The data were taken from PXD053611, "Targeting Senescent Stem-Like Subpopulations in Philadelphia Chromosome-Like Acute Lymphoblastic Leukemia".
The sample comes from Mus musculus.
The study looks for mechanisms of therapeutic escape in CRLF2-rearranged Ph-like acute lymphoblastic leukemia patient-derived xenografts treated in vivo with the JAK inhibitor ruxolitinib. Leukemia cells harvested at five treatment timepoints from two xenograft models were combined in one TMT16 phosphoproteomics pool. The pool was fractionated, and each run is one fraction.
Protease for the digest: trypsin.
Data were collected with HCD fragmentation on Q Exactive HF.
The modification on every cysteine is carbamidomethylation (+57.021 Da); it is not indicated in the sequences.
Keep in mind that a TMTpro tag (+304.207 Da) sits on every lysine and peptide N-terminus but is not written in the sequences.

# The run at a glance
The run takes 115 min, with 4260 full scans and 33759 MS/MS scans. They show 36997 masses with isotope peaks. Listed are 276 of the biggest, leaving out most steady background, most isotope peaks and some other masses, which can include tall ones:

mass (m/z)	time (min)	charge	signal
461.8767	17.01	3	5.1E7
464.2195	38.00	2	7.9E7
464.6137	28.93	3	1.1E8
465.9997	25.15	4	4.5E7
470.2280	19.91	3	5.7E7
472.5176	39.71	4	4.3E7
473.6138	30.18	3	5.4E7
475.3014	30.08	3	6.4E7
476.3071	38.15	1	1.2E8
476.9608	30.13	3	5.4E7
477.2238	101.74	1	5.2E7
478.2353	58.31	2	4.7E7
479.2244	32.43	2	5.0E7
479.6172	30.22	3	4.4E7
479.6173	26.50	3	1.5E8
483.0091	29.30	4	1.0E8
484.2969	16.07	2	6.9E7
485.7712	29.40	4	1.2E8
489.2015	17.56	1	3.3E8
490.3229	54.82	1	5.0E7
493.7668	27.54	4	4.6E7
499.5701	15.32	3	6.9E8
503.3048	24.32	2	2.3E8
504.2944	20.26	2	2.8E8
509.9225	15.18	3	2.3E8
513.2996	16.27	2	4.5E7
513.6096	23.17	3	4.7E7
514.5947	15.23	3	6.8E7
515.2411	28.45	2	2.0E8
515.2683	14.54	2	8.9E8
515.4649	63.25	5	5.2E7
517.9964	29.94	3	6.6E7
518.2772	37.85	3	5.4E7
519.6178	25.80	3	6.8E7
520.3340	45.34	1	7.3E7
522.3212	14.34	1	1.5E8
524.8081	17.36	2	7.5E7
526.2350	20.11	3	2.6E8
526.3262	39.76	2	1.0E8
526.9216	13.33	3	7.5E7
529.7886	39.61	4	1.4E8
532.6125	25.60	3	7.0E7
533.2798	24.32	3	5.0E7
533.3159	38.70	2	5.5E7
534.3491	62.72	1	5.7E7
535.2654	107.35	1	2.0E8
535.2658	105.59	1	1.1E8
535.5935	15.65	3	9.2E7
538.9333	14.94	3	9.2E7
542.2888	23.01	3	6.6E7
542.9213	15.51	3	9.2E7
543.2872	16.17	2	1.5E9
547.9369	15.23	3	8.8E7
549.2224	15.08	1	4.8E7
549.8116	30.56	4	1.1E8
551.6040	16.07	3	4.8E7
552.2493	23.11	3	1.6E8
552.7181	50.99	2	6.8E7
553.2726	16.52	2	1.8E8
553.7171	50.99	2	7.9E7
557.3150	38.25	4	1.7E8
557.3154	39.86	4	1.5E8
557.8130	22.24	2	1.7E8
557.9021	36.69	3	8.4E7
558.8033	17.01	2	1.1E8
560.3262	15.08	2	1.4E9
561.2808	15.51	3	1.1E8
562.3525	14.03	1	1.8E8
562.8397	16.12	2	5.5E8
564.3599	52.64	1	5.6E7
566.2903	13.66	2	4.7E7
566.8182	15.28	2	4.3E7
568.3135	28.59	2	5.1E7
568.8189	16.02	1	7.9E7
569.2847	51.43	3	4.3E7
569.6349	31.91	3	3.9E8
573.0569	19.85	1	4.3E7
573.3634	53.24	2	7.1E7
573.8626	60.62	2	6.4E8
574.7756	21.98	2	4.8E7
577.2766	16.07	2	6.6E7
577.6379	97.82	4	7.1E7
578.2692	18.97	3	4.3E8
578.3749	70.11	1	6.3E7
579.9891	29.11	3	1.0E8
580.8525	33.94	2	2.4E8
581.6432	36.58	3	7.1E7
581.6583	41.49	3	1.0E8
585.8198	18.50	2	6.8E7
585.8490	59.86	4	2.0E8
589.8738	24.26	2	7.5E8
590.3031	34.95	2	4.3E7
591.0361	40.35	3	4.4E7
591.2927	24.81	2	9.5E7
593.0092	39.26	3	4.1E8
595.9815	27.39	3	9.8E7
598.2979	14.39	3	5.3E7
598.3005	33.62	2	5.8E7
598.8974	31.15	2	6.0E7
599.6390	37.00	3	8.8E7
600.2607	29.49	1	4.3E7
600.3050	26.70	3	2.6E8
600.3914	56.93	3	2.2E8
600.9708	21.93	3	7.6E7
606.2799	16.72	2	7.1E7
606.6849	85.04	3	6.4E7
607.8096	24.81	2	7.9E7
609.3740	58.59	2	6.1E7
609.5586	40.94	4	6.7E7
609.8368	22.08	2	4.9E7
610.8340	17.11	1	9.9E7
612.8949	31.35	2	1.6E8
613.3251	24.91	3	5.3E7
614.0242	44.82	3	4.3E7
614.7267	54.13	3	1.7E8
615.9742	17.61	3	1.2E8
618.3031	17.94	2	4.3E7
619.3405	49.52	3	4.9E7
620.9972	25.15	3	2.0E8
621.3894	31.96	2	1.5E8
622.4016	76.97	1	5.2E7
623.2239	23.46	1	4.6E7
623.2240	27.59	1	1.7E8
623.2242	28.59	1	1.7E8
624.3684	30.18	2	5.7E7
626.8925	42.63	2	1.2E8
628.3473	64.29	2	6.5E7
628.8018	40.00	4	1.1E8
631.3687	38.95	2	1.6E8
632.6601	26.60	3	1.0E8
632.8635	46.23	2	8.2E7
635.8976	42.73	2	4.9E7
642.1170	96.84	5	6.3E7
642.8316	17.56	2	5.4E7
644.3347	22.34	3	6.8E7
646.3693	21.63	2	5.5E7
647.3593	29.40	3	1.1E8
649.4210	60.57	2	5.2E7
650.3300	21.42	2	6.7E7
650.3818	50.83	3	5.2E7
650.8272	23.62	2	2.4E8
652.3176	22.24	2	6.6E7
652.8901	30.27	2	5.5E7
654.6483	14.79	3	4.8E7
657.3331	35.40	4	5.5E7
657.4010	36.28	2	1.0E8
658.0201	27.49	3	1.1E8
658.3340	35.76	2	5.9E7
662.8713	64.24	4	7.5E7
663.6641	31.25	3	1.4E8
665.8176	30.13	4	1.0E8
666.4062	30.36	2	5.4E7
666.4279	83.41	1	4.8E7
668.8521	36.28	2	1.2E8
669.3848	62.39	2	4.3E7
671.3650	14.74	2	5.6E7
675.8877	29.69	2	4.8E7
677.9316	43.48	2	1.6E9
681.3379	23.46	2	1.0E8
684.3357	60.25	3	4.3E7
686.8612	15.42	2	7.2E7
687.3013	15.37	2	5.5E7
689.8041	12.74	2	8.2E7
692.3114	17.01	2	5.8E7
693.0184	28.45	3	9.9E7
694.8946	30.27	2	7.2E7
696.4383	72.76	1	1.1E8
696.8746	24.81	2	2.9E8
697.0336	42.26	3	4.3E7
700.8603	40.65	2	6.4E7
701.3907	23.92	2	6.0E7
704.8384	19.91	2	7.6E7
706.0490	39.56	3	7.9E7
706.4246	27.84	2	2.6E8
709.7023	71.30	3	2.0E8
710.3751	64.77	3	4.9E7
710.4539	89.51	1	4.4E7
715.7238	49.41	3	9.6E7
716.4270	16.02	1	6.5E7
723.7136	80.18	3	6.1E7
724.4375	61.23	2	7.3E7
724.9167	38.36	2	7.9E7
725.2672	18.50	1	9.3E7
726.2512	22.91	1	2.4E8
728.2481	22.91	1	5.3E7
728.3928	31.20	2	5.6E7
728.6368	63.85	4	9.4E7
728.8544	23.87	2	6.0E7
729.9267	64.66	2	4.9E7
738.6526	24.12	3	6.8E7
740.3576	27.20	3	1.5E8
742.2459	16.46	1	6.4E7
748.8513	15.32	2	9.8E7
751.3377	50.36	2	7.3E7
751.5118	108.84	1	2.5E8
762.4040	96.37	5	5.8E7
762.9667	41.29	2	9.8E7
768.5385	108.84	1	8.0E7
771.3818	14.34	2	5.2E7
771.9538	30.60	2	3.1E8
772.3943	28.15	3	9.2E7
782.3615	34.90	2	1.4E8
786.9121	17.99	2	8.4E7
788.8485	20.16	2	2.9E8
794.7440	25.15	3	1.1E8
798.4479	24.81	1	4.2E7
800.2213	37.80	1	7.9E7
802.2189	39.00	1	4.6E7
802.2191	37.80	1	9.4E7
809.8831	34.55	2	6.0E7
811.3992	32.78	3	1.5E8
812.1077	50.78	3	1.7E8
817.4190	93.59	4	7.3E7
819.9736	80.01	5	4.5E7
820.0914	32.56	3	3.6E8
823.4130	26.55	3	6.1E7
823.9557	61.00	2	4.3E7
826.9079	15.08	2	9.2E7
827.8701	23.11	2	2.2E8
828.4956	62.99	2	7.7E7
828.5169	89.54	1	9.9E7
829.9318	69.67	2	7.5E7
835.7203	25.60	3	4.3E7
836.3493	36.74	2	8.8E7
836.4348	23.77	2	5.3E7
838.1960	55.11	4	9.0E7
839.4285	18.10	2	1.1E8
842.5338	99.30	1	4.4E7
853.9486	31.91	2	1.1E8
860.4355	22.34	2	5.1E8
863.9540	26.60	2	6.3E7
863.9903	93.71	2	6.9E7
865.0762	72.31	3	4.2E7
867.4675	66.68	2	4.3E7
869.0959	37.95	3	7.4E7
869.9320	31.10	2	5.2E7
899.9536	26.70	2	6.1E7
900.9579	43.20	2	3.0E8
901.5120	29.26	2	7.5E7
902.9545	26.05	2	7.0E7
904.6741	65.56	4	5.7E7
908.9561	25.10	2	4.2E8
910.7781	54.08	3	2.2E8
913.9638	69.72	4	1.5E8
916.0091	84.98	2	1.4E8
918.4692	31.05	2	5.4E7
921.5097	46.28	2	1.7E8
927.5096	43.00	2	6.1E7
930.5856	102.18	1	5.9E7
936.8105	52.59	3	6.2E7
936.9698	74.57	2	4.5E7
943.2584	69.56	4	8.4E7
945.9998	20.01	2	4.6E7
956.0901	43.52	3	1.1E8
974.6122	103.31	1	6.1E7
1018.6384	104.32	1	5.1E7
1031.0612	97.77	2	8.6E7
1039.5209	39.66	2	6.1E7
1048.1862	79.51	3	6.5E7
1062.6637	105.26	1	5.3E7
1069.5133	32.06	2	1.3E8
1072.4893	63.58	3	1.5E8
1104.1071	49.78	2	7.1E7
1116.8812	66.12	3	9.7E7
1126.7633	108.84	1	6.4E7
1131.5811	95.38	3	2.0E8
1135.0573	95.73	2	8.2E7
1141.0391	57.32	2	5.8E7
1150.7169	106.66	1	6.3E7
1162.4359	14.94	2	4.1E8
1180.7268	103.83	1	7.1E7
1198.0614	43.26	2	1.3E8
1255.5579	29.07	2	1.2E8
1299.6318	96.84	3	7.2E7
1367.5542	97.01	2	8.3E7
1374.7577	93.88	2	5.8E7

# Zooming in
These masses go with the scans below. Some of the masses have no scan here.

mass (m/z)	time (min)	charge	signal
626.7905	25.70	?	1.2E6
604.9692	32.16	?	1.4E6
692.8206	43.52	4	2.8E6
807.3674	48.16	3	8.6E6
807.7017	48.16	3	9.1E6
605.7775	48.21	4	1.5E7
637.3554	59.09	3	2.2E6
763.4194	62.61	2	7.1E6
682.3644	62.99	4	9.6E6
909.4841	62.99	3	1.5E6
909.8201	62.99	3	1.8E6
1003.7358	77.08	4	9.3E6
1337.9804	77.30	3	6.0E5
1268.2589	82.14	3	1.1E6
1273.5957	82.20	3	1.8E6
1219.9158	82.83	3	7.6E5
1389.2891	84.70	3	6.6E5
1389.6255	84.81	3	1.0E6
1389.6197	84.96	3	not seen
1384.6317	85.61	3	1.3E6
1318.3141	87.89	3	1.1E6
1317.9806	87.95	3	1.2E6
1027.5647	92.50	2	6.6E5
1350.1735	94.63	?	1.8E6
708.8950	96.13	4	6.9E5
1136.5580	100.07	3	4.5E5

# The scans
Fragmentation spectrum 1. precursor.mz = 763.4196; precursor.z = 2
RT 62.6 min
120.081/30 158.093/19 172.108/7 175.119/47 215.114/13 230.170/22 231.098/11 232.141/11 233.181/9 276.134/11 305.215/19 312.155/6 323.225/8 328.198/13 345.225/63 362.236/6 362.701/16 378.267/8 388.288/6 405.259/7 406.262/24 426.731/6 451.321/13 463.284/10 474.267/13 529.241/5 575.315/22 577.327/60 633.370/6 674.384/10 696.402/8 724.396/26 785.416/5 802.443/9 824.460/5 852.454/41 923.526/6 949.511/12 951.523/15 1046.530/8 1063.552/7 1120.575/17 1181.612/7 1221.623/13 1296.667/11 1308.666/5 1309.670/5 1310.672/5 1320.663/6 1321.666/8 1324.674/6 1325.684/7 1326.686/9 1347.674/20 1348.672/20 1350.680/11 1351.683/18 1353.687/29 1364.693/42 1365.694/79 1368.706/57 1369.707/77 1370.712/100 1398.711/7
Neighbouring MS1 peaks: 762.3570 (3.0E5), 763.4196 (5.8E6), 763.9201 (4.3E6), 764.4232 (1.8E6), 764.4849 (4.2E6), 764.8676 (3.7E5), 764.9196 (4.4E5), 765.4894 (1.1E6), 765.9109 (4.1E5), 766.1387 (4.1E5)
Leading candidate: TGNFQVTELGR, confident, 99%
Peak labels: 120.081 imm. F, 158.093 y1-NH3, 175.119 y1, 215.114 y2-NH3, 231.098 int(TE), 232.141 y2, 276.134 int(FQ), 305.215 intact tag, 328.198 y3-NH3, 345.225 y3, 378.267 a1, 406.262 b1, 463.284 b2, 474.267 y4, 575.315 y5, 577.327 b3, 674.384 y6, 696.402 a4, 724.396 b4, 785.416 y7-NH3, 802.443 y7, 824.460 a5, 852.454 b5, 923.526 a6, 949.511 y8, 951.523 b6, 1046.530 y9-NH3, 1063.552 y9, 1120.575 y10, 1181.612 b8

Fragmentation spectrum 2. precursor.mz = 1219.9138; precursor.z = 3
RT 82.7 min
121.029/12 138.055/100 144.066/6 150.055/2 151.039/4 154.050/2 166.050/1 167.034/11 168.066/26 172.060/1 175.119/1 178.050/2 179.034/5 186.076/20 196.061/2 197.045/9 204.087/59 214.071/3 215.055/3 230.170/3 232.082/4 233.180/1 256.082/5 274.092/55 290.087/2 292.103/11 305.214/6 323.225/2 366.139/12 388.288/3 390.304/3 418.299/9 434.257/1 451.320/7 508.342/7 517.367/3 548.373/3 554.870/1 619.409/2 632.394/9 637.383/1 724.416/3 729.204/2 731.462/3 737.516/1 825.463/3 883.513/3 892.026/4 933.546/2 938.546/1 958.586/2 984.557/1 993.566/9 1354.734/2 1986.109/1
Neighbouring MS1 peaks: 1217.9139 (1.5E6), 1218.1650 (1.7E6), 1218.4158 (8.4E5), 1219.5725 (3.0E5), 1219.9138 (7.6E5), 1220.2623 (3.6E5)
Leading candidate: IVDVN[Glycan:HexNAc3Hex6NeuAc1]LTSEGK as its M+2 isotope, fairly confident, 90%
Peak labels: 138.055 oxonium HexNAc fragment, 144.066 oxonium HexNAc fragment, 168.066 oxonium HexNAc-2H2O, 186.076 oxonium HexNAc-H2O, 204.087 oxonium HexNAc, 274.092 oxonium NeuAc-H2O, 292.103 oxonium NeuAc, 305.214 intact tag, 366.139 oxonium HexHexNAc, 390.304 a1, 418.299 b1, 451.320 y1, 508.342 y2, 517.367 b2, 632.394 b3, 637.383 y3, 724.416 y4, 731.462 b4, 825.463 y5, 892.026 Y0++, 938.546 y6, 958.586 b6, 993.566 Y1++, 1986.109 Y1

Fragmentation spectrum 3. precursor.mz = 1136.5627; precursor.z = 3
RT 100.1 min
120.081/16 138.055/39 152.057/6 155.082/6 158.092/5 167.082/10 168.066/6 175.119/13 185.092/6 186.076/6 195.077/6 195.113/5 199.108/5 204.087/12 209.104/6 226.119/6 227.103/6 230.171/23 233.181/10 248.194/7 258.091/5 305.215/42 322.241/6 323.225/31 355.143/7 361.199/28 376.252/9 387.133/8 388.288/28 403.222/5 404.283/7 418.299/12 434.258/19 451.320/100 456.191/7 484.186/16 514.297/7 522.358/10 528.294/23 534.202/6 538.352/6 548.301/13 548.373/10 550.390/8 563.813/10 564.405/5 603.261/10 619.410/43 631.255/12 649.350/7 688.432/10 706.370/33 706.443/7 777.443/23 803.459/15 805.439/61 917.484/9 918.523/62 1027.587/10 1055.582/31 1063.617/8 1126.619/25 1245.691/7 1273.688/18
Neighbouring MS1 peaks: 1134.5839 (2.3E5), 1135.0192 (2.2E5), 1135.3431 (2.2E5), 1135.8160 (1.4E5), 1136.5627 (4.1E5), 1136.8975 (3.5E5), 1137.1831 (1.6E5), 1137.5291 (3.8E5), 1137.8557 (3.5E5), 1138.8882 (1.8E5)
Leading candidate: ENTGVLHAFPPCEFSQQFLDS[Phospho]PAK, confident, 98%
Peak labels: 120.081 imm. F, 195.113 int(PP), 209.104 int(HA), 258.091 int(PC), 305.215 intact tag, 355.143 int(PPC), 387.133 int(PCE), 434.258 b1, 451.320 y1, 484.186 int(PPCE), 522.358 y2, 528.294 b7++, 534.202 int(PCEF), 548.301 b2, 563.813 b8++, 619.410 y3, 631.255 int(PPCEF), 649.350 b3, 688.432 y4-H3PO4, 706.370 b4, 777.443 a5, 803.459 y5-H3PO4, 805.439 b5, 918.523 b6, 1027.587 a7, 1055.582 b7, 1063.617 y7-H3PO4, 1126.619 b8, 1245.691 a9, 1273.688 b9

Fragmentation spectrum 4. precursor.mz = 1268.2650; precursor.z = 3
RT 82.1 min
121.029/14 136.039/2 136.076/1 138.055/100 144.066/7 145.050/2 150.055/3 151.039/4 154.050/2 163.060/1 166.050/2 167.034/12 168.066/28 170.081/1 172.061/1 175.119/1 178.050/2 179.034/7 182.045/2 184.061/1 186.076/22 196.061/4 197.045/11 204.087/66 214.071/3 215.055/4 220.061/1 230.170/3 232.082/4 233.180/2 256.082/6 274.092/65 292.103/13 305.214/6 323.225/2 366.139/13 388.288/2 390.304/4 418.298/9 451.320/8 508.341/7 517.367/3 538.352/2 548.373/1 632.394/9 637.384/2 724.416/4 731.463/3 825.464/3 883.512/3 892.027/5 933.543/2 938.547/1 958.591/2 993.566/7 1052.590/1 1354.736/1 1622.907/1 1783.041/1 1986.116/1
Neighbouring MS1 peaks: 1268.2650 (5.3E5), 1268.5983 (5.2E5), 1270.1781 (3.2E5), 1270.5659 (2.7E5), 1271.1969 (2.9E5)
Leading candidate: IVDVNLTSEGK with an N-glycan of about 2020 Da, composition not settled, fairly confident, 90%
Peak labels: 138.055 oxonium HexNAc fragment, 144.066 oxonium HexNAc fragment, 168.066 oxonium HexNAc-2H2O, 186.076 oxonium HexNAc-H2O, 204.087 oxonium HexNAc, 305.214 intact tag, 366.139 oxonium HexHexNAc, 390.304 a1, 418.298 b1, 451.320 y1, 508.341 y2, 517.367 b2, 632.394 b3, 637.384 y3, 724.416 y4, 731.463 b4, 825.464 y5, 892.027 Y0++, 938.547 y6, 958.591 b6, 993.566 Y1++, 1052.590 y7, 1783.041 Y0, 1986.116 Y1

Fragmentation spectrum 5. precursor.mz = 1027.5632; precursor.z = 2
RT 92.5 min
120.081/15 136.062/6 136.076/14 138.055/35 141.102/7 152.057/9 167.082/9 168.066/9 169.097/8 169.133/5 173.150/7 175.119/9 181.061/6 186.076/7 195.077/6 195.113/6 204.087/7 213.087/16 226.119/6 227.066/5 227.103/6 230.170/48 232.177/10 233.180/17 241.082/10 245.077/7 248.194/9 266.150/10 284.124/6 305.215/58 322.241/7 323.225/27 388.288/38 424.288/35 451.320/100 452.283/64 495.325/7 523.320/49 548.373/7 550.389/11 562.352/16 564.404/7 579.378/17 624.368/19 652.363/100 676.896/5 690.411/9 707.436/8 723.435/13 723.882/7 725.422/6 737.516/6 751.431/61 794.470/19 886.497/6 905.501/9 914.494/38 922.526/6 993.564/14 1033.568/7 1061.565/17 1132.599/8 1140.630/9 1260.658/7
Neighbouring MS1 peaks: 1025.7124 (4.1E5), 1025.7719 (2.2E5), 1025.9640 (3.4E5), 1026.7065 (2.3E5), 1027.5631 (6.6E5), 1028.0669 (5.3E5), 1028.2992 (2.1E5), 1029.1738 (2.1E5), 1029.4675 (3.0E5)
Leading candidate: FAEVYFAQSQQK, confident, 99%
Peak labels: 120.081 imm. F, 136.076 imm. Y, 305.215 intact tag, 424.288 a1, 451.320 y1, 452.283 b1, 495.325 a2, 523.320 b2, 562.352 y2-NH3, 579.378 y2, 624.368 a3, 652.363 b3, 690.411 y3-NH3, 707.436 y3, 723.435 a4, 751.431 b4, 794.470 y4, 886.497 a5, 905.501 y5-NH3, 914.494 b5, 922.526 y5, 993.564 y6, 1033.568 a6, 1061.565 b6, 1132.599 b7, 1140.630 y7, 1260.658 b8

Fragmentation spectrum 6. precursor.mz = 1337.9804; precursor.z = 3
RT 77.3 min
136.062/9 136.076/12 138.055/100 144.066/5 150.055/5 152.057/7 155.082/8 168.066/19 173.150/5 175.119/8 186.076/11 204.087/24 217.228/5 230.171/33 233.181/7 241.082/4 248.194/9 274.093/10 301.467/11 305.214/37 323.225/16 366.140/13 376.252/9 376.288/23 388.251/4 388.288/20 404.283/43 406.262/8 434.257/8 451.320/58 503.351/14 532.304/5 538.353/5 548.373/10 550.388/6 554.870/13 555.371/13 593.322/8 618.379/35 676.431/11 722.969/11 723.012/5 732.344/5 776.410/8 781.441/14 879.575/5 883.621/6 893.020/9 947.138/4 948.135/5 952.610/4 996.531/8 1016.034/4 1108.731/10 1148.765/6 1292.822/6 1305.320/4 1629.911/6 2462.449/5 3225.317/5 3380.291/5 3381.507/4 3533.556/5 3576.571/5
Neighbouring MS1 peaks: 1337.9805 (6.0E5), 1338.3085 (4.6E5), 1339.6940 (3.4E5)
Leading candidate: VVDYSQFQES[Phospho]DDADEDYGRDSGPPAKK as its M+1 isotope, tentative, 45% / VVDYSQFQESDDADEDY[Phospho]GRDSGPPAKK as its M+1 isotope, doubtful, 35% / VVDYS[Phospho]QFQESDDADEDYGRDSGPPAKK as its M+1 isotope, doubtful, 10%
Peak labels (best match): 136.076 imm. Y, 305.214 intact tag, 376.288 a1, 404.283 b1, 451.320 y1, 503.351 b2, 618.379 b3, 781.441 b4, 883.621 y2, 996.531 b6, 1148.765 y5, 1292.822 y7

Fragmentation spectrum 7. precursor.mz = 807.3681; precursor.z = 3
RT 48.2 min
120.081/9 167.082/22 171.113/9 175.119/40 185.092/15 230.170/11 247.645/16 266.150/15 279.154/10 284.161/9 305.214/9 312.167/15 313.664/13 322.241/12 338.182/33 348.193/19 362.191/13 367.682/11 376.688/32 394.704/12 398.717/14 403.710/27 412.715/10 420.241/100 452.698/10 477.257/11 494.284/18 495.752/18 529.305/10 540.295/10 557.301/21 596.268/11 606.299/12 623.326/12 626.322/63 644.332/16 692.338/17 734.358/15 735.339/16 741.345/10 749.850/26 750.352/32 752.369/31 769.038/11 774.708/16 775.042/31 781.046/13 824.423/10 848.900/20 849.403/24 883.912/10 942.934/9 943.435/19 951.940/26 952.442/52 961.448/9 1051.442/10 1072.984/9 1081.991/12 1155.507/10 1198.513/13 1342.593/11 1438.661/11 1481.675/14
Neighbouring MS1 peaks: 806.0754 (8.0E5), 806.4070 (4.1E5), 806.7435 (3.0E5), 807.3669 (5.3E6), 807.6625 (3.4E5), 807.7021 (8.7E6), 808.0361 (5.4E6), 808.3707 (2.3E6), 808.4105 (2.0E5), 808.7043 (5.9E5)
Leading candidate: DHS[Phospho]PTPSVFNSDEERYR, fairly confident, 90% / DHSPT[Phospho]PSVFNSDEERYR, doubtful, 5%
Peak labels (best match): 120.081 imm. F, 167.082 int(PS-H2O), 175.119 y1, 185.092 int(PS), 247.645 y3++, 266.150 int(PSV-H2O), 279.154 b2++, 284.161 int(PSV), 305.214 intact tag, 312.167 y4++, 313.664 b3-H3PO4++, 338.182 y2, 362.191 b4-H3PO4++, 367.682 y5-H2O++, 376.688 y5++, 412.715 b5-H3PO4++, 420.241 b1, 452.698 b5-H2O++, 477.257 y3-NH3, 494.284 y3, 529.305 a2, 557.301 b2, 606.299 y4-NH3, 623.326 y4, 626.322 b3-H3PO4, 734.358 y5-H2O, 735.339 y5-NH3, 749.850 y12++, 750.352 y12++ isotope, 752.369 y5, 774.708 prec-H3PO4+++, 775.042 prec-H3PO4+++ isotope, 824.423 b5-H3PO4, 848.900 y14++, 849.403 y14++ isotope, 951.940 y16-H3PO4++, 952.442 y16-H3PO4++ isotope, 1051.442 y8-NH3, 1198.513 y9-NH3, 1481.675 y12-NH3

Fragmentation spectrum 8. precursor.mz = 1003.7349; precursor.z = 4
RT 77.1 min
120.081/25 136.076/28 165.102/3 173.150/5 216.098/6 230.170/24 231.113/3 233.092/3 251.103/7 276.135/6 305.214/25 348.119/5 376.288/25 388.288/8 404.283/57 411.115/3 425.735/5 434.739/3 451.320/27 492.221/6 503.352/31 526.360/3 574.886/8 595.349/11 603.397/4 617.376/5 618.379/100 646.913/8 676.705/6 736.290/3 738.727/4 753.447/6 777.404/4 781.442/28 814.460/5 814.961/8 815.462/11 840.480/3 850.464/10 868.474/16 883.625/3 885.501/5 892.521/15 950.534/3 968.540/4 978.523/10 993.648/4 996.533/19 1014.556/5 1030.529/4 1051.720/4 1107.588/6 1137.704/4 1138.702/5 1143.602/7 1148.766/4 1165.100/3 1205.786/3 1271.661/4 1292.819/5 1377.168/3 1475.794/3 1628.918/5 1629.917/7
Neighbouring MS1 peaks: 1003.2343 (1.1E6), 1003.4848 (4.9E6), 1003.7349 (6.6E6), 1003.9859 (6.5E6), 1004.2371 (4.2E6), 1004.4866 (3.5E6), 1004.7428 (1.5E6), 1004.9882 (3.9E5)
Leading candidate: VVDYSQFQES[Phospho]DDADEDYGRDSGPPAKK as its M+1 isotope, confident, 99%
Peak labels: 120.081 imm. F, 136.076 imm. Y, 216.098 int(SQ), 233.092 int(YS-H2O), 251.103 int(YS), 276.135 int(QF), 305.214 intact tag, 376.288 a1, 404.283 b1, 451.320 y1, 492.221 int(DYGR), 503.352 b2, 526.360 y4++, 574.886 y5++, 595.349 y11+++, 603.397 y6++, 618.379 b3, 646.913 y7++, 676.705 y13+++, 738.727 y15+++, 753.447 a4, 781.442 b4, 840.480 a5, 850.464 b5-H2O, 868.474 b5, 883.625 y2, 892.521 y11++, 968.540 a6, 978.523 b6-H2O, 996.533 b6, 1014.556 y13++, 1051.720 y4, 1107.588 y15++, 1143.602 b7, 1148.766 y5, 1165.100 y16++, 1205.786 y6, 1271.661 b8, 1292.819 y7

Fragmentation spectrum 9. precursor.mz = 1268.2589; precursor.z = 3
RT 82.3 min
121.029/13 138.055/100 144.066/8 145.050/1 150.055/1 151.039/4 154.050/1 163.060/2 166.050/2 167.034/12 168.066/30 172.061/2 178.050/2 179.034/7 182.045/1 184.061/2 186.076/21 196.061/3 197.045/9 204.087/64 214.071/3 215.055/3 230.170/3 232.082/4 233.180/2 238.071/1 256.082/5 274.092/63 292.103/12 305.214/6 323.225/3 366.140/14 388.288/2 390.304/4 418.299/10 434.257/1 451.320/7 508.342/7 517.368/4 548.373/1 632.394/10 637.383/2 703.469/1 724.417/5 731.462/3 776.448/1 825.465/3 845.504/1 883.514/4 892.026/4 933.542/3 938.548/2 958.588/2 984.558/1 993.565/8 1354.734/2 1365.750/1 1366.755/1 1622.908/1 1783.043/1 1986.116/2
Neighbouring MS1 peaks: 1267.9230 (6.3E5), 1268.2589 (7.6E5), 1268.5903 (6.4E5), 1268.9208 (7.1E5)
Leading candidate: IVDVNLTSEGK plus an N-glycan near 2020 Da; its composition is open, fairly confident, 90%
Peak labels: 138.055 oxonium HexNAc fragment, 144.066 oxonium HexNAc fragment, 168.066 oxonium HexNAc-2H2O, 186.076 oxonium HexNAc-H2O, 204.087 oxonium HexNAc, 305.214 intact tag, 366.140 oxonium HexHexNAc, 390.304 a1, 418.299 b1, 451.320 y1, 508.342 y2, 517.368 b2, 632.394 b3, 637.383 y3, 703.469 a4, 724.417 y4, 731.462 b4, 825.465 y5, 845.504 b5, 892.026 Y0++, 938.548 y6, 958.588 b6, 993.565 Y1++, 1365.750 y10, 1366.755 y10 isotope, 1783.043 Y0, 1986.116 Y1

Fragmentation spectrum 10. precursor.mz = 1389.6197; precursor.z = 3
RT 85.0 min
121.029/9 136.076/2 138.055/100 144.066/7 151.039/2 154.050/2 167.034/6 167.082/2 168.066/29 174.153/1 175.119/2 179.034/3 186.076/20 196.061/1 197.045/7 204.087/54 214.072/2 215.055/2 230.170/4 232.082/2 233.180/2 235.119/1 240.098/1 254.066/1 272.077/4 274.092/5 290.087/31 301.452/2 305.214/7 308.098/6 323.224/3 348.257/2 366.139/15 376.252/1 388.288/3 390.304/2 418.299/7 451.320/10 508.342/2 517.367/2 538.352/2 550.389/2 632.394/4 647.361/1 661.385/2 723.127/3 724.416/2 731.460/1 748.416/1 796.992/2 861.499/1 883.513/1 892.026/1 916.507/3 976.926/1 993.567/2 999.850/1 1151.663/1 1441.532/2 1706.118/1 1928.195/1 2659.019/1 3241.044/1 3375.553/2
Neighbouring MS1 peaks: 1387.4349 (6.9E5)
Leading candidate: IVDVNLTSEGK, glycosylated (about 2383 Da of glycan, composition uncertain), taking the precursor as the M+1 isotope peak, fairly confident, 90%
Peak labels: 138.055 oxonium HexNAc fragment, 144.066 oxonium HexNAc fragment, 168.066 oxonium HexNAc-2H2O, 186.076 oxonium HexNAc-H2O, 204.087 oxonium HexNAc, 290.087 oxonium NeuGc-H2O, 305.214 intact tag, 308.098 oxonium NeuGc, 366.139 oxonium HexHexNAc, 390.304 a1, 418.299 b1, 451.320 y1, 508.342 y2, 517.367 b2, 632.394 b3, 724.416 y4, 731.460 b4, 892.026 Y0++, 993.567 Y1++, 1151.663 y8

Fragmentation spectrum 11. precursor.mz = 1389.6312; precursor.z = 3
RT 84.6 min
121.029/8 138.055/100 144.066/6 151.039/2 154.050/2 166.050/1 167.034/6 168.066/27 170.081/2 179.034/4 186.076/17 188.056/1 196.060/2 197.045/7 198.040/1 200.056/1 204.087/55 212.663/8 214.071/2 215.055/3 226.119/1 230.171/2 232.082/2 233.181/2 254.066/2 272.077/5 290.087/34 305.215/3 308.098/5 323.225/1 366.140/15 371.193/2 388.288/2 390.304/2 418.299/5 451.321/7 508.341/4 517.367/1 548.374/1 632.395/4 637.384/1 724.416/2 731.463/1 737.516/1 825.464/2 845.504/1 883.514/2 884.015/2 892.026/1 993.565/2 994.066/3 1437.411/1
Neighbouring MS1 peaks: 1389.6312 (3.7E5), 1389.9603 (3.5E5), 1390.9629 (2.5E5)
Leading candidate: IVDVNLTSEGK with an N-glycan of about 2384 Da, composition not settled, fairly confident, 90%
Peak labels: 138.055 oxonium HexNAc fragment, 144.066 oxonium HexNAc fragment, 168.066 oxonium HexNAc-2H2O, 186.076 oxonium HexNAc-H2O, 204.087 oxonium HexNAc, 305.215 intact tag, 366.140 oxonium HexHexNAc, 390.304 a1, 418.299 b1, 451.321 y1, 508.341 y2, 517.367 b2, 632.395 b3, 637.384 y3, 724.416 y4, 731.463 b4, 825.464 y5, 845.504 b5, 892.026 Y0++, 993.565 Y1++, 994.066 Y1++ isotope

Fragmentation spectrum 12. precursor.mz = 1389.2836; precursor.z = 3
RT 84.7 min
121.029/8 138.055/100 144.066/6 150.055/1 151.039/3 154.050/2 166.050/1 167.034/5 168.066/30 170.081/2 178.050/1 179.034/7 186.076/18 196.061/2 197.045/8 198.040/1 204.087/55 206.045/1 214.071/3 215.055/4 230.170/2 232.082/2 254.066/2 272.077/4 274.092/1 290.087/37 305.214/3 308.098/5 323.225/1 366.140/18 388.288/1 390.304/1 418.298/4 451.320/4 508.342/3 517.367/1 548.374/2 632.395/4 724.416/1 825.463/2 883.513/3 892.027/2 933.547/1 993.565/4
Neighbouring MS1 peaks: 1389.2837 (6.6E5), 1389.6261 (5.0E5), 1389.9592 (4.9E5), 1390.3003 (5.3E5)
Leading candidate: IVDVNLTSEGK plus an N-glycan near 2383 Da; its composition is open, fairly confident, 90%
Peak labels: 138.055 oxonium HexNAc fragment, 144.066 oxonium HexNAc fragment, 168.066 oxonium HexNAc-2H2O, 186.076 oxonium HexNAc-H2O, 204.087 oxonium HexNAc, 290.087 oxonium NeuGc-H2O, 305.214 intact tag, 308.098 oxonium NeuGc, 366.140 oxonium HexHexNAc, 390.304 a1, 418.298 b1, 451.320 y1, 508.342 y2, 517.367 b2, 632.395 b3, 724.416 y4, 825.463 y5, 892.027 Y0++, 993.565 Y1++

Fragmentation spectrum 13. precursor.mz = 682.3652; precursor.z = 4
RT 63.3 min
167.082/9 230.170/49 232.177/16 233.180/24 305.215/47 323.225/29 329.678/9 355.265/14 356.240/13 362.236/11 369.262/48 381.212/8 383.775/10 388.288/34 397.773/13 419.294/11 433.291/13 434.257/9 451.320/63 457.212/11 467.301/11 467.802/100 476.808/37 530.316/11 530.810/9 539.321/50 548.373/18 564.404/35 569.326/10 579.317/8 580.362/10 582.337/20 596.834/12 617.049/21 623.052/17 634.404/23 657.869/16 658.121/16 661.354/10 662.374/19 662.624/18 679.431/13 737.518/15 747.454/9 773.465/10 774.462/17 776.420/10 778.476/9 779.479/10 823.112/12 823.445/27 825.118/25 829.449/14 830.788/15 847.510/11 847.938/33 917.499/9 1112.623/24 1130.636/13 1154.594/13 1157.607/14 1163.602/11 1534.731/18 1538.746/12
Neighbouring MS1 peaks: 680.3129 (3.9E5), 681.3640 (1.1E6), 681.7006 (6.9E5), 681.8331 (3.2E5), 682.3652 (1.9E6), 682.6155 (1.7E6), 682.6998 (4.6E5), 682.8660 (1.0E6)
Leading candidate: GKAS[Phospho]PFEEDQNRDLK, confident, 99%
Peak labels: 305.215 intact tag, 362.236 b1, 397.773 b2++, 433.291 b3++, 451.320 y1, 467.802 b4-H3PO4++, 530.316 y6-H2O++, 530.810 y6-NH3++, 539.321 y6++, 564.404 y2, 596.834 y7++, 657.869 prec-H3PO4++++, 658.121 prec-H3PO4++++ isotope, 661.354 y8++, 679.431 y3, 776.420 b9-H3PO4++, 847.938 y11++

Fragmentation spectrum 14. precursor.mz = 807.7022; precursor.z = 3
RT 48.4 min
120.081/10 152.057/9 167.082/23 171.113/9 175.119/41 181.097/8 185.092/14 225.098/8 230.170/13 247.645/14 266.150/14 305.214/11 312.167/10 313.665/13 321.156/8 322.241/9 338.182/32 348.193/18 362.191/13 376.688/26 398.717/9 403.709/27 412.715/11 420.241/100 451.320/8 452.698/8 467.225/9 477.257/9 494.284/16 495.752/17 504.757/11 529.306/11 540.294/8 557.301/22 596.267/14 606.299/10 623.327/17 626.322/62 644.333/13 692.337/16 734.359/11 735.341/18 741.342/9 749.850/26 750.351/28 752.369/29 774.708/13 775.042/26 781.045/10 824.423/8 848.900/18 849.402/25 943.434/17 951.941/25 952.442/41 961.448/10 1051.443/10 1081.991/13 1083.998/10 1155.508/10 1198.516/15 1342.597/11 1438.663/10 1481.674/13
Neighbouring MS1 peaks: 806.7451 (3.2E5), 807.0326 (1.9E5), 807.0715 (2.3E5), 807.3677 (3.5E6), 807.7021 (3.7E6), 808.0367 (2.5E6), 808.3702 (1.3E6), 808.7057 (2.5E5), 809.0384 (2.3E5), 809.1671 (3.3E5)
Leading candidate: DHS[Phospho]PTPSVFNSDEERYR as its M+1 isotope, fairly confident, 90% / DHSPT[Phospho]PSVFNSDEERYR as its M+1 isotope, doubtful, 5%
Peak labels (best match): 120.081 imm. F, 167.082 int(PS-H2O), 175.119 y1, 185.092 int(PS), 247.645 y3++, 305.214 intact tag, 312.167 y4++, 313.665 b3-H3PO4++, 321.156 y2-NH3, 338.182 y2, 362.191 b4-H3PO4++, 376.688 y5++, 412.715 b5-H3PO4++, 420.241 b1, 452.698 b5-H2O++, 477.257 y3-NH3, 494.284 y3, 504.757 b7-H3PO4++, 529.306 a2, 557.301 b2, 606.299 y4-NH3, 623.327 y4, 626.322 b3-H3PO4, 734.359 y5-H2O, 735.341 y5-NH3, 741.342 y12-NH3++, 749.850 y12++, 750.351 y12++ isotope, 752.369 y5, 774.708 prec-H3PO4+++, 775.042 prec-H3PO4+++ isotope, 824.423 b5-H3PO4, 848.900 y14++, 849.402 y14++ isotope, 951.941 y16-H3PO4++, 952.442 y16-H3PO4++ isotope, 1051.443 y8-NH3, 1198.516 y9-NH3, 1481.674 y12-NH3

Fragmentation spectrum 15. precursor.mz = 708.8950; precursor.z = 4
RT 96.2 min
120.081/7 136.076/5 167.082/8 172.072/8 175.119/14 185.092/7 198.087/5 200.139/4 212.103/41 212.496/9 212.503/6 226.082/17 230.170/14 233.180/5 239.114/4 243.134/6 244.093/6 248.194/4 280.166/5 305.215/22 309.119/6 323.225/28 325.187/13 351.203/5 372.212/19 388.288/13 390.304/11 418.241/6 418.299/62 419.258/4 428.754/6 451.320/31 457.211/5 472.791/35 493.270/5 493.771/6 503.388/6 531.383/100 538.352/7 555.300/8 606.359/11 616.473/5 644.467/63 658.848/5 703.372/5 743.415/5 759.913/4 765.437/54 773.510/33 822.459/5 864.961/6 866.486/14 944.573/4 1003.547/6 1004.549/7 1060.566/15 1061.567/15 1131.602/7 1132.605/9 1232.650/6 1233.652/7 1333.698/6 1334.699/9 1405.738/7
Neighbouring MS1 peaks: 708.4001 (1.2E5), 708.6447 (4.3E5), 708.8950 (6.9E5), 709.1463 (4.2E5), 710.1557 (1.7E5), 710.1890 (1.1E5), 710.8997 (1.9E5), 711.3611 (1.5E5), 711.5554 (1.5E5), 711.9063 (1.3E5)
Leading candidate: LLLENGASPNLATTAGHTPLHTAAR as its M+2 isotope, confident, 99%
Peak labels: 167.082 int(SP-H2O), 172.072 int(NG), 175.119 y1, 185.092 int(SP), 212.103 int(PN), 226.082 int(EN-H2O), 239.114 int(HT), 243.134 int(LE), 244.093 int(EN), 305.215 intact tag, 325.187 int(PNL), 390.304 a1, 418.241 y4, 418.299 b1, 493.270 y9-H2O++, 493.771 y9-H2O++ isotope, 503.388 a2, 531.383 b2, 555.300 y5, 616.473 a3, 644.467 b3, 765.437 y7, 773.510 b4, 864.961 y17++, 866.486 y8, 944.573 b6, 1003.547 y9, 1004.549 y9 isotope, 1060.566 y10, 1061.567 y10 isotope, 1131.602 y11, 1132.605 y11 isotope, 1232.650 y12, 1233.652 y12 isotope, 1333.698 y13, 1334.699 y13 isotope

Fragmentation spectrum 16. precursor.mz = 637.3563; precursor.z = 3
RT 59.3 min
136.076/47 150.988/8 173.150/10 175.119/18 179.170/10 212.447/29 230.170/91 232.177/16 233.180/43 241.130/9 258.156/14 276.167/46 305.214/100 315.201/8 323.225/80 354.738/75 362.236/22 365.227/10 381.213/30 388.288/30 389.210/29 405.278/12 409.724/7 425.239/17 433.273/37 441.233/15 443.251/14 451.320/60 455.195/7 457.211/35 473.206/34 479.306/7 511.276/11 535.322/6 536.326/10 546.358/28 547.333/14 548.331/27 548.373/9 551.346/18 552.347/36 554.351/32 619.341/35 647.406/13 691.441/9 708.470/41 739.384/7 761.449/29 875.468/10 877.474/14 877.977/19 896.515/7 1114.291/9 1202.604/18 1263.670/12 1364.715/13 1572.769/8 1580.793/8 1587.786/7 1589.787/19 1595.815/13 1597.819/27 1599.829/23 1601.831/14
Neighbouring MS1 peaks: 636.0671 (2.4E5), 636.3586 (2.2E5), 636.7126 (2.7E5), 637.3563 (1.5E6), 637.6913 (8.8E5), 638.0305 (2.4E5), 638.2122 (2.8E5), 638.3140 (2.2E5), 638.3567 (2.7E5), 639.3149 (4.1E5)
Leading candidate: GALTGGYYDTRK, fairly confident, 90%
Peak labels: 136.076 imm. Y, 305.214 intact tag, 354.738 y3++, 362.236 b1, 405.278 a2, 433.273 b2, 451.320 y1, 546.358 b3, 647.406 b4, 691.441 y3-NH3, 708.470 y3, 761.449 b6, 1202.604 b9, 1263.670 y8, 1364.715 y9

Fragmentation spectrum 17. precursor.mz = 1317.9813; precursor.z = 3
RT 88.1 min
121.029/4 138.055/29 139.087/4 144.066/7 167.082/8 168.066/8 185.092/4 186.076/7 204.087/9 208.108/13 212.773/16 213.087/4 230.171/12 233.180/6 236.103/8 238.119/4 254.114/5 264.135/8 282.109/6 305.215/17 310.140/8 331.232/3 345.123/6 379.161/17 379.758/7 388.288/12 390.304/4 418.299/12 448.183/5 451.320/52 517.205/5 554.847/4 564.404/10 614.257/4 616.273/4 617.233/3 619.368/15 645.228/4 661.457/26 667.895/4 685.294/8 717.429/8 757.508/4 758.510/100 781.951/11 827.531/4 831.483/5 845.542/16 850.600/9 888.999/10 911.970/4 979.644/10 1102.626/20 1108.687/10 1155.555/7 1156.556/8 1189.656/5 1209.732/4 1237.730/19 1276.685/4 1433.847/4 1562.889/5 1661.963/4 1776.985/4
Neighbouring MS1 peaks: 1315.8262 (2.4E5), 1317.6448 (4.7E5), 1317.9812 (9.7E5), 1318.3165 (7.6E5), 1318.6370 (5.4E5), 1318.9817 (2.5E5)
Leading candidate: IKEEEPVEVDSS[Phospho]PPDS[Phospho]PASSPCSPPLK as its M+1 isotope, leaning, 80% / IKEEEPVEVDS[Phospho]SPPDS[Phospho]PASSPCSPPLK as its M+1 isotope, doubtful, 15%
Peak labels (best match): 167.082 int(SP-H2O), 185.092 int(SP), 213.087 int(PD), 305.215 intact tag, 310.140 int(PPD), 331.232 y3++, 345.123 int(SPC), 379.758 y4++, 390.304 a1, 418.299 b1, 451.320 y1, 554.847 b4++, 564.404 y2, 619.368 b5++, 645.228 int(PPDS[Phospho]PA), 661.457 y3, 667.895 b6++, 717.429 b7++, 758.510 y4, 781.951 b8++, 827.531 y5-H2O, 831.483 b9++, 845.542 y5, 850.600 b2, 888.999 b10++, 911.970 y15-H3PO4++, 979.644 b3, 1102.626 y7, 1108.687 b4, 1189.656 y8, 1209.732 a5, 1237.730 b5, 1276.685 y9, 1433.847 b7, 1562.889 b8, 1661.963 b9, 1776.985 b10

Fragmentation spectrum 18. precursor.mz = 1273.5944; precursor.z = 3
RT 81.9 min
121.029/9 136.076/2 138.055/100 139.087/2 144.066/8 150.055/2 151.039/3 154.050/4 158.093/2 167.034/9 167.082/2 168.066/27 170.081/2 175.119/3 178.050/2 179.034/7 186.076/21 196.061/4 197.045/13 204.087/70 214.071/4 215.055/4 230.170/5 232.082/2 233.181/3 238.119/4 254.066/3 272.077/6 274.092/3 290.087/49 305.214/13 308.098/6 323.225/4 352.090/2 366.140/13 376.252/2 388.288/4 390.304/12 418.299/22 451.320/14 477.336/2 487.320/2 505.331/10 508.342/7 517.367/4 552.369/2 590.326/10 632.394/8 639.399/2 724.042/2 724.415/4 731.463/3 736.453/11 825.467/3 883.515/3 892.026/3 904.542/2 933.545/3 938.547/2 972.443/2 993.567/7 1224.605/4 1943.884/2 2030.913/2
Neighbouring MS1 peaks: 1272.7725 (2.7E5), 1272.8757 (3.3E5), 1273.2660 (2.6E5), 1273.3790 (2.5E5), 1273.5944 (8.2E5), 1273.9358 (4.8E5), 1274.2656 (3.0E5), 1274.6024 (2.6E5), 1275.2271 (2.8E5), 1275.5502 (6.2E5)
Leading candidate: IVDVNLTSEGK with an N-glycan of about 2035 Da, composition not settled, taking the precursor as the M+1 isotope peak, fairly confident, 90%
Peak labels: 138.055 oxonium HexNAc fragment, 144.066 oxonium HexNAc fragment, 168.066 oxonium HexNAc-2H2O, 186.076 oxonium HexNAc-H2O, 204.087 oxonium HexNAc, 290.087 oxonium NeuGc-H2O, 305.214 intact tag, 308.098 oxonium NeuGc, 366.140 oxonium HexHexNAc, 390.304 a1, 418.299 b1, 451.320 y1, 508.342 y2, 517.367 b2, 632.394 b3, 724.415 y4, 731.463 b4, 825.467 y5, 892.026 Y0++, 938.547 y6, 993.567 Y1++

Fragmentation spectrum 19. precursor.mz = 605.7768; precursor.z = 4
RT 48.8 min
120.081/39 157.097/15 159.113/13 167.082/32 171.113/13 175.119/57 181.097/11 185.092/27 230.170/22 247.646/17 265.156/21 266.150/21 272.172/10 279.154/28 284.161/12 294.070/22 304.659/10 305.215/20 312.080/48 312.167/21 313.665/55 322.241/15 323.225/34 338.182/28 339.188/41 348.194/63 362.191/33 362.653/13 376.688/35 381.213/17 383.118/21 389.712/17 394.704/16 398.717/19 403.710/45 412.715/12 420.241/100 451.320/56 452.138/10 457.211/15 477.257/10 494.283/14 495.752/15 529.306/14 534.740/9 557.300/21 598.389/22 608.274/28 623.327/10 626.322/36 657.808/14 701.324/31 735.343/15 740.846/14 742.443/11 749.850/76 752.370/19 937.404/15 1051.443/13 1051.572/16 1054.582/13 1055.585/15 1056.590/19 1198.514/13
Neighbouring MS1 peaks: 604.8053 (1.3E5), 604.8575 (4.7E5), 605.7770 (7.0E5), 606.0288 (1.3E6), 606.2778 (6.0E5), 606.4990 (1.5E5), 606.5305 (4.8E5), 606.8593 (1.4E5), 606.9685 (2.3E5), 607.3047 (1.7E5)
Same neutral mass as scan 7, in a different charge state. Shared peaks include that scan's y2, y3, y3++, y4, y4++, y5, y5++ and y12++.
Leading candidate: DHS[Phospho]PTPSVFNSDEERYR, confident, 99%
Peak labels: 120.081 imm. F, 157.097 int(PS-CO), 167.082 int(PS-H2O), 175.119 y1, 185.092 int(PS), 247.646 y3++, 266.150 int(PSV-H2O), 279.154 b2++, 284.161 int(PSV), 305.215 intact tag, 312.167 y4++, 313.665 b3-H3PO4++, 338.182 y2, 362.191 b4-H3PO4++, 362.653 b3++, 376.688 y5++, 412.715 b5-H3PO4++, 420.241 b1, 477.257 y3-NH3, 494.283 y3, 529.306 a2, 534.740 y8++, 557.300 b2, 608.274 y9++, 623.327 y4, 626.322 b3-H3PO4, 657.808 y10++, 701.324 y11++, 735.343 y5-NH3, 740.846 y12-H2O++, 749.850 y12++, 752.370 y5, 937.404 y7-NH3, 1051.443 y8-NH3, 1198.514 y9-NH3

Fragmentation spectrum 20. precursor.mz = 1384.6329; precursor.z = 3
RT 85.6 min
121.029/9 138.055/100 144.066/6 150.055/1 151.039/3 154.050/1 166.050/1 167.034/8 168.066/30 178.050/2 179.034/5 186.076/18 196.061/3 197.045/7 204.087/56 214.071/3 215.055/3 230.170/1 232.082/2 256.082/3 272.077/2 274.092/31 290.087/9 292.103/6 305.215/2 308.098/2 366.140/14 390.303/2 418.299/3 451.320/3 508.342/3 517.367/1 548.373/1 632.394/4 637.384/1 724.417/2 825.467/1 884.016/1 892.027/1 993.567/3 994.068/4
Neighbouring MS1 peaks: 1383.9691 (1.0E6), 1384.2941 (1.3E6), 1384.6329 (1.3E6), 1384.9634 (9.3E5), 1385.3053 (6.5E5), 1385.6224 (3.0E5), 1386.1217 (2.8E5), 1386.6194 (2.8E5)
Leading candidate: IVDVNLTSEGK, glycosylated (about 2368 Da of glycan, composition uncertain), taking the precursor as the M+1 isotope peak, fairly confident, 90%
Peak labels: 138.055 oxonium HexNAc fragment, 144.066 oxonium HexNAc fragment, 168.066 oxonium HexNAc-2H2O, 186.076 oxonium HexNAc-H2O, 204.087 oxonium HexNAc, 274.092 oxonium NeuAc-H2O, 292.103 oxonium NeuAc, 305.215 intact tag, 366.140 oxonium HexHexNAc, 390.303 a1, 418.299 b1, 451.320 y1, 508.342 y2, 517.367 b2, 632.394 b3, 637.384 y3, 724.417 y4, 825.467 y5, 892.027 Y0++, 993.567 Y1++, 994.068 Y1++ isotope

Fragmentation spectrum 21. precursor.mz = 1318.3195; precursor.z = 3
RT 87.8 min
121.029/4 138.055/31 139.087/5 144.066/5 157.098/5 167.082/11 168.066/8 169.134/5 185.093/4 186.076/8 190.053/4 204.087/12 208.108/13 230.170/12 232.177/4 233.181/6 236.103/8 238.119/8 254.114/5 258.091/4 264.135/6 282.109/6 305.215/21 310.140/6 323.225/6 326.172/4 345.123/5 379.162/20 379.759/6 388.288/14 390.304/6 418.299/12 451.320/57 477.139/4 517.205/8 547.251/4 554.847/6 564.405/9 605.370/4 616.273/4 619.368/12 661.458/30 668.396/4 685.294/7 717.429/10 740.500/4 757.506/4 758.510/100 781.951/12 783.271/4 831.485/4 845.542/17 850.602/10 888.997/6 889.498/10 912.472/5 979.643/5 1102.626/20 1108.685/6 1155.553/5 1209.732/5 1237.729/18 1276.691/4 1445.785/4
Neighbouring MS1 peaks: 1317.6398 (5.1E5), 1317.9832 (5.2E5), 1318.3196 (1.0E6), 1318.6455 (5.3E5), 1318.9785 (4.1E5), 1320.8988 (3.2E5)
Leading candidate: IKEEEPVEVDSS[Phospho]PPDS[Phospho]PASSPCSPPLK as its M+2 isotope, tentative, 55% / IKEEEPVEVDS[Phospho]SPPDS[Phospho]PASSPCSPPLK as its M+2 isotope, doubtful, 15% / IKEEEPVEVDS[Phospho]S[Phospho]PPDSPASSPCSPPLK as its M+2 isotope, doubtful, 10% / IKEEEPVEVDSS[Phospho]PPDSPASS[Phospho]PCSPPLK as its M+2 isotope, doubtful, 5%
Peak labels (best match): 157.098 int(SP-CO), 167.082 int(SP-H2O), 185.093 int(SP), 258.091 int(PC), 305.215 intact tag, 310.140 int(PPD), 326.172 int(EPV), 345.123 int(SPC), 379.759 y4++, 390.304 a1, 418.299 b1, 451.320 y1, 477.139 int(S[Phospho]PPD), 554.847 b4++, 564.405 y2, 619.368 b5++, 661.458 y3, 717.429 b7++, 740.500 y4-H2O, 758.510 y4, 781.951 b8++, 831.485 b9++, 845.542 y5, 850.602 b2, 888.997 b10++, 889.498 b10++ isotope, 979.643 b3, 1102.626 y7, 1108.685 b4, 1209.732 a5, 1237.729 b5, 1276.691 y9

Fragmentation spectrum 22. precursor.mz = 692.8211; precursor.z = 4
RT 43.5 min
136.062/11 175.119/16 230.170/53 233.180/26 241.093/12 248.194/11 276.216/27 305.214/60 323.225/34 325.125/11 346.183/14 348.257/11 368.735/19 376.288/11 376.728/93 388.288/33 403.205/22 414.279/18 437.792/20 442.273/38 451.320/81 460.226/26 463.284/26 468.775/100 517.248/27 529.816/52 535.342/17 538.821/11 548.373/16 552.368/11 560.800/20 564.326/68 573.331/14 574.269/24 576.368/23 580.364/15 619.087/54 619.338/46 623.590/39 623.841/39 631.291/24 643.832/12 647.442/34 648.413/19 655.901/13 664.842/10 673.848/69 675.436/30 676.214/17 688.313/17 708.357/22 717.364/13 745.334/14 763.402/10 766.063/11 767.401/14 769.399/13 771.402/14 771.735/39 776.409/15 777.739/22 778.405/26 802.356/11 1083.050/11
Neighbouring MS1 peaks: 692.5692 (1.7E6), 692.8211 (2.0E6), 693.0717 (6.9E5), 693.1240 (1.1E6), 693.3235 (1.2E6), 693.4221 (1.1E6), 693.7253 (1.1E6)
Leading candidate: no reliable match

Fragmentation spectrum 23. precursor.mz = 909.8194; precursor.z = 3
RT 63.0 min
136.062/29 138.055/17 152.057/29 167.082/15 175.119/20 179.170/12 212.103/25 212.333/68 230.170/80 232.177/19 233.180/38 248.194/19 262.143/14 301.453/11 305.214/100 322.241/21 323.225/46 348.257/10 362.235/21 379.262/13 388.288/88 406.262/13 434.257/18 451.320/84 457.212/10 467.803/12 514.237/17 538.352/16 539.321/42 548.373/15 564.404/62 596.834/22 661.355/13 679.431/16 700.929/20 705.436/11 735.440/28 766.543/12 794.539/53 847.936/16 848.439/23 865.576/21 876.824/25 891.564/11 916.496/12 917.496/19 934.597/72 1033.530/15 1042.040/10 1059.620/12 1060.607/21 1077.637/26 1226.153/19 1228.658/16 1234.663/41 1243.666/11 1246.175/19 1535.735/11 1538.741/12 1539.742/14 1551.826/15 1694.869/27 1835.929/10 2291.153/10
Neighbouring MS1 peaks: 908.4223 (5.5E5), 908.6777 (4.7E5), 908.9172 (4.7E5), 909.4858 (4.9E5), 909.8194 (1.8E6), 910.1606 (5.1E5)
Leading candidate: GKAS[Phospho]PFEEDQNRDLK as its M+1 isotope, confident, 99%
Peak labels: 305.214 intact tag, 362.235 b1, 451.320 y1, 467.803 b4-H3PO4++, 514.237 int(DQNR), 539.321 y6++, 564.404 y2, 596.834 y7++, 661.355 y8++, 679.431 y3, 766.543 a2, 794.539 b2, 847.936 y11++, 848.439 y11++ isotope, 865.576 b3, 876.824 prec-H3PO4+++, 934.597 b4-H3PO4, 1059.620 y6-H2O, 1060.607 y6-NH3, 1077.637 y6, 1551.826 b9-H3PO4, 1694.869 y11

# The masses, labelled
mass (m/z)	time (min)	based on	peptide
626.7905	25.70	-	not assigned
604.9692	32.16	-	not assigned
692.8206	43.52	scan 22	not assigned
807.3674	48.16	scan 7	DHS[Phospho]PTPSVFNSDEERYR (site uncertain)
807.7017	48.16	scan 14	DHS[Phospho]PTPSVFNSDEERYR as its M+1 isotope (site uncertain)
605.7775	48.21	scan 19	DHS[Phospho]PTPSVFNSDEERYR
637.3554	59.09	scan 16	GALTGGYYDTRK
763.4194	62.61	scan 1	TGNFQVTELGR
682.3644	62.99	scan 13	GKAS[Phospho]PFEEDQNRDLK
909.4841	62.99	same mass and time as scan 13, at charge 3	GKAS[Phospho]PFEEDQNRDLK
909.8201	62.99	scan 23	GKAS[Phospho]PFEEDQNRDLK as its M+1 isotope
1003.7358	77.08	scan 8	VVDYSQFQES[Phospho]DDADEDYGRDSGPPAKK as its M+1 isotope
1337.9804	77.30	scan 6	VVDYSQFQES[Phospho]DDADEDYGRDSGPPAKK as its M+1 isotope (site uncertain)
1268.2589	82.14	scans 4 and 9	IVDVNLTSEGK with an N-glycan of about 2020 Da, composition not settled
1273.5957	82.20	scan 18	IVDVNLTSEGK, glycosylated (about 2035 Da of glycan, composition uncertain), taking the precursor as the M+1 isotope peak
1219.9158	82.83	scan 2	IVDVN[Glycan:HexNAc3Hex6NeuAc1]LTSEGK as its M+2 isotope
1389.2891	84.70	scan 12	IVDVNLTSEGK, glycosylated (about 2383 Da of glycan, composition uncertain)
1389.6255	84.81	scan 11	IVDVNLTSEGK carrying about 2384 Da of N-glycan of unsettled composition
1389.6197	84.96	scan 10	IVDVNLTSEGK, glycosylated (about 2383 Da of glycan, composition uncertain), taking the precursor as the M+1 isotope peak
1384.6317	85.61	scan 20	IVDVNLTSEGK, glycosylated (about 2368 Da of glycan, composition uncertain), taking the precursor as the M+1 isotope peak
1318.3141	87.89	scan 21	IKEEEPVEVDSS[Phospho]PPDS[Phospho]PASSPCSPPLK as its M+2 isotope (site uncertain)
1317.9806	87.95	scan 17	IKEEEPVEVDSS[Phospho]PPDS[Phospho]PASSPCSPPLK as its M+1 isotope (site uncertain)
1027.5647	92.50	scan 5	FAEVYFAQSQQK
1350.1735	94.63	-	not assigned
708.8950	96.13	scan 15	LLLENGASPNLATTAGHTPLHTAAR as its M+2 isotope
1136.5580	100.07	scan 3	ENTGVLHAFPPCEFSQQFLDS[Phospho]PAK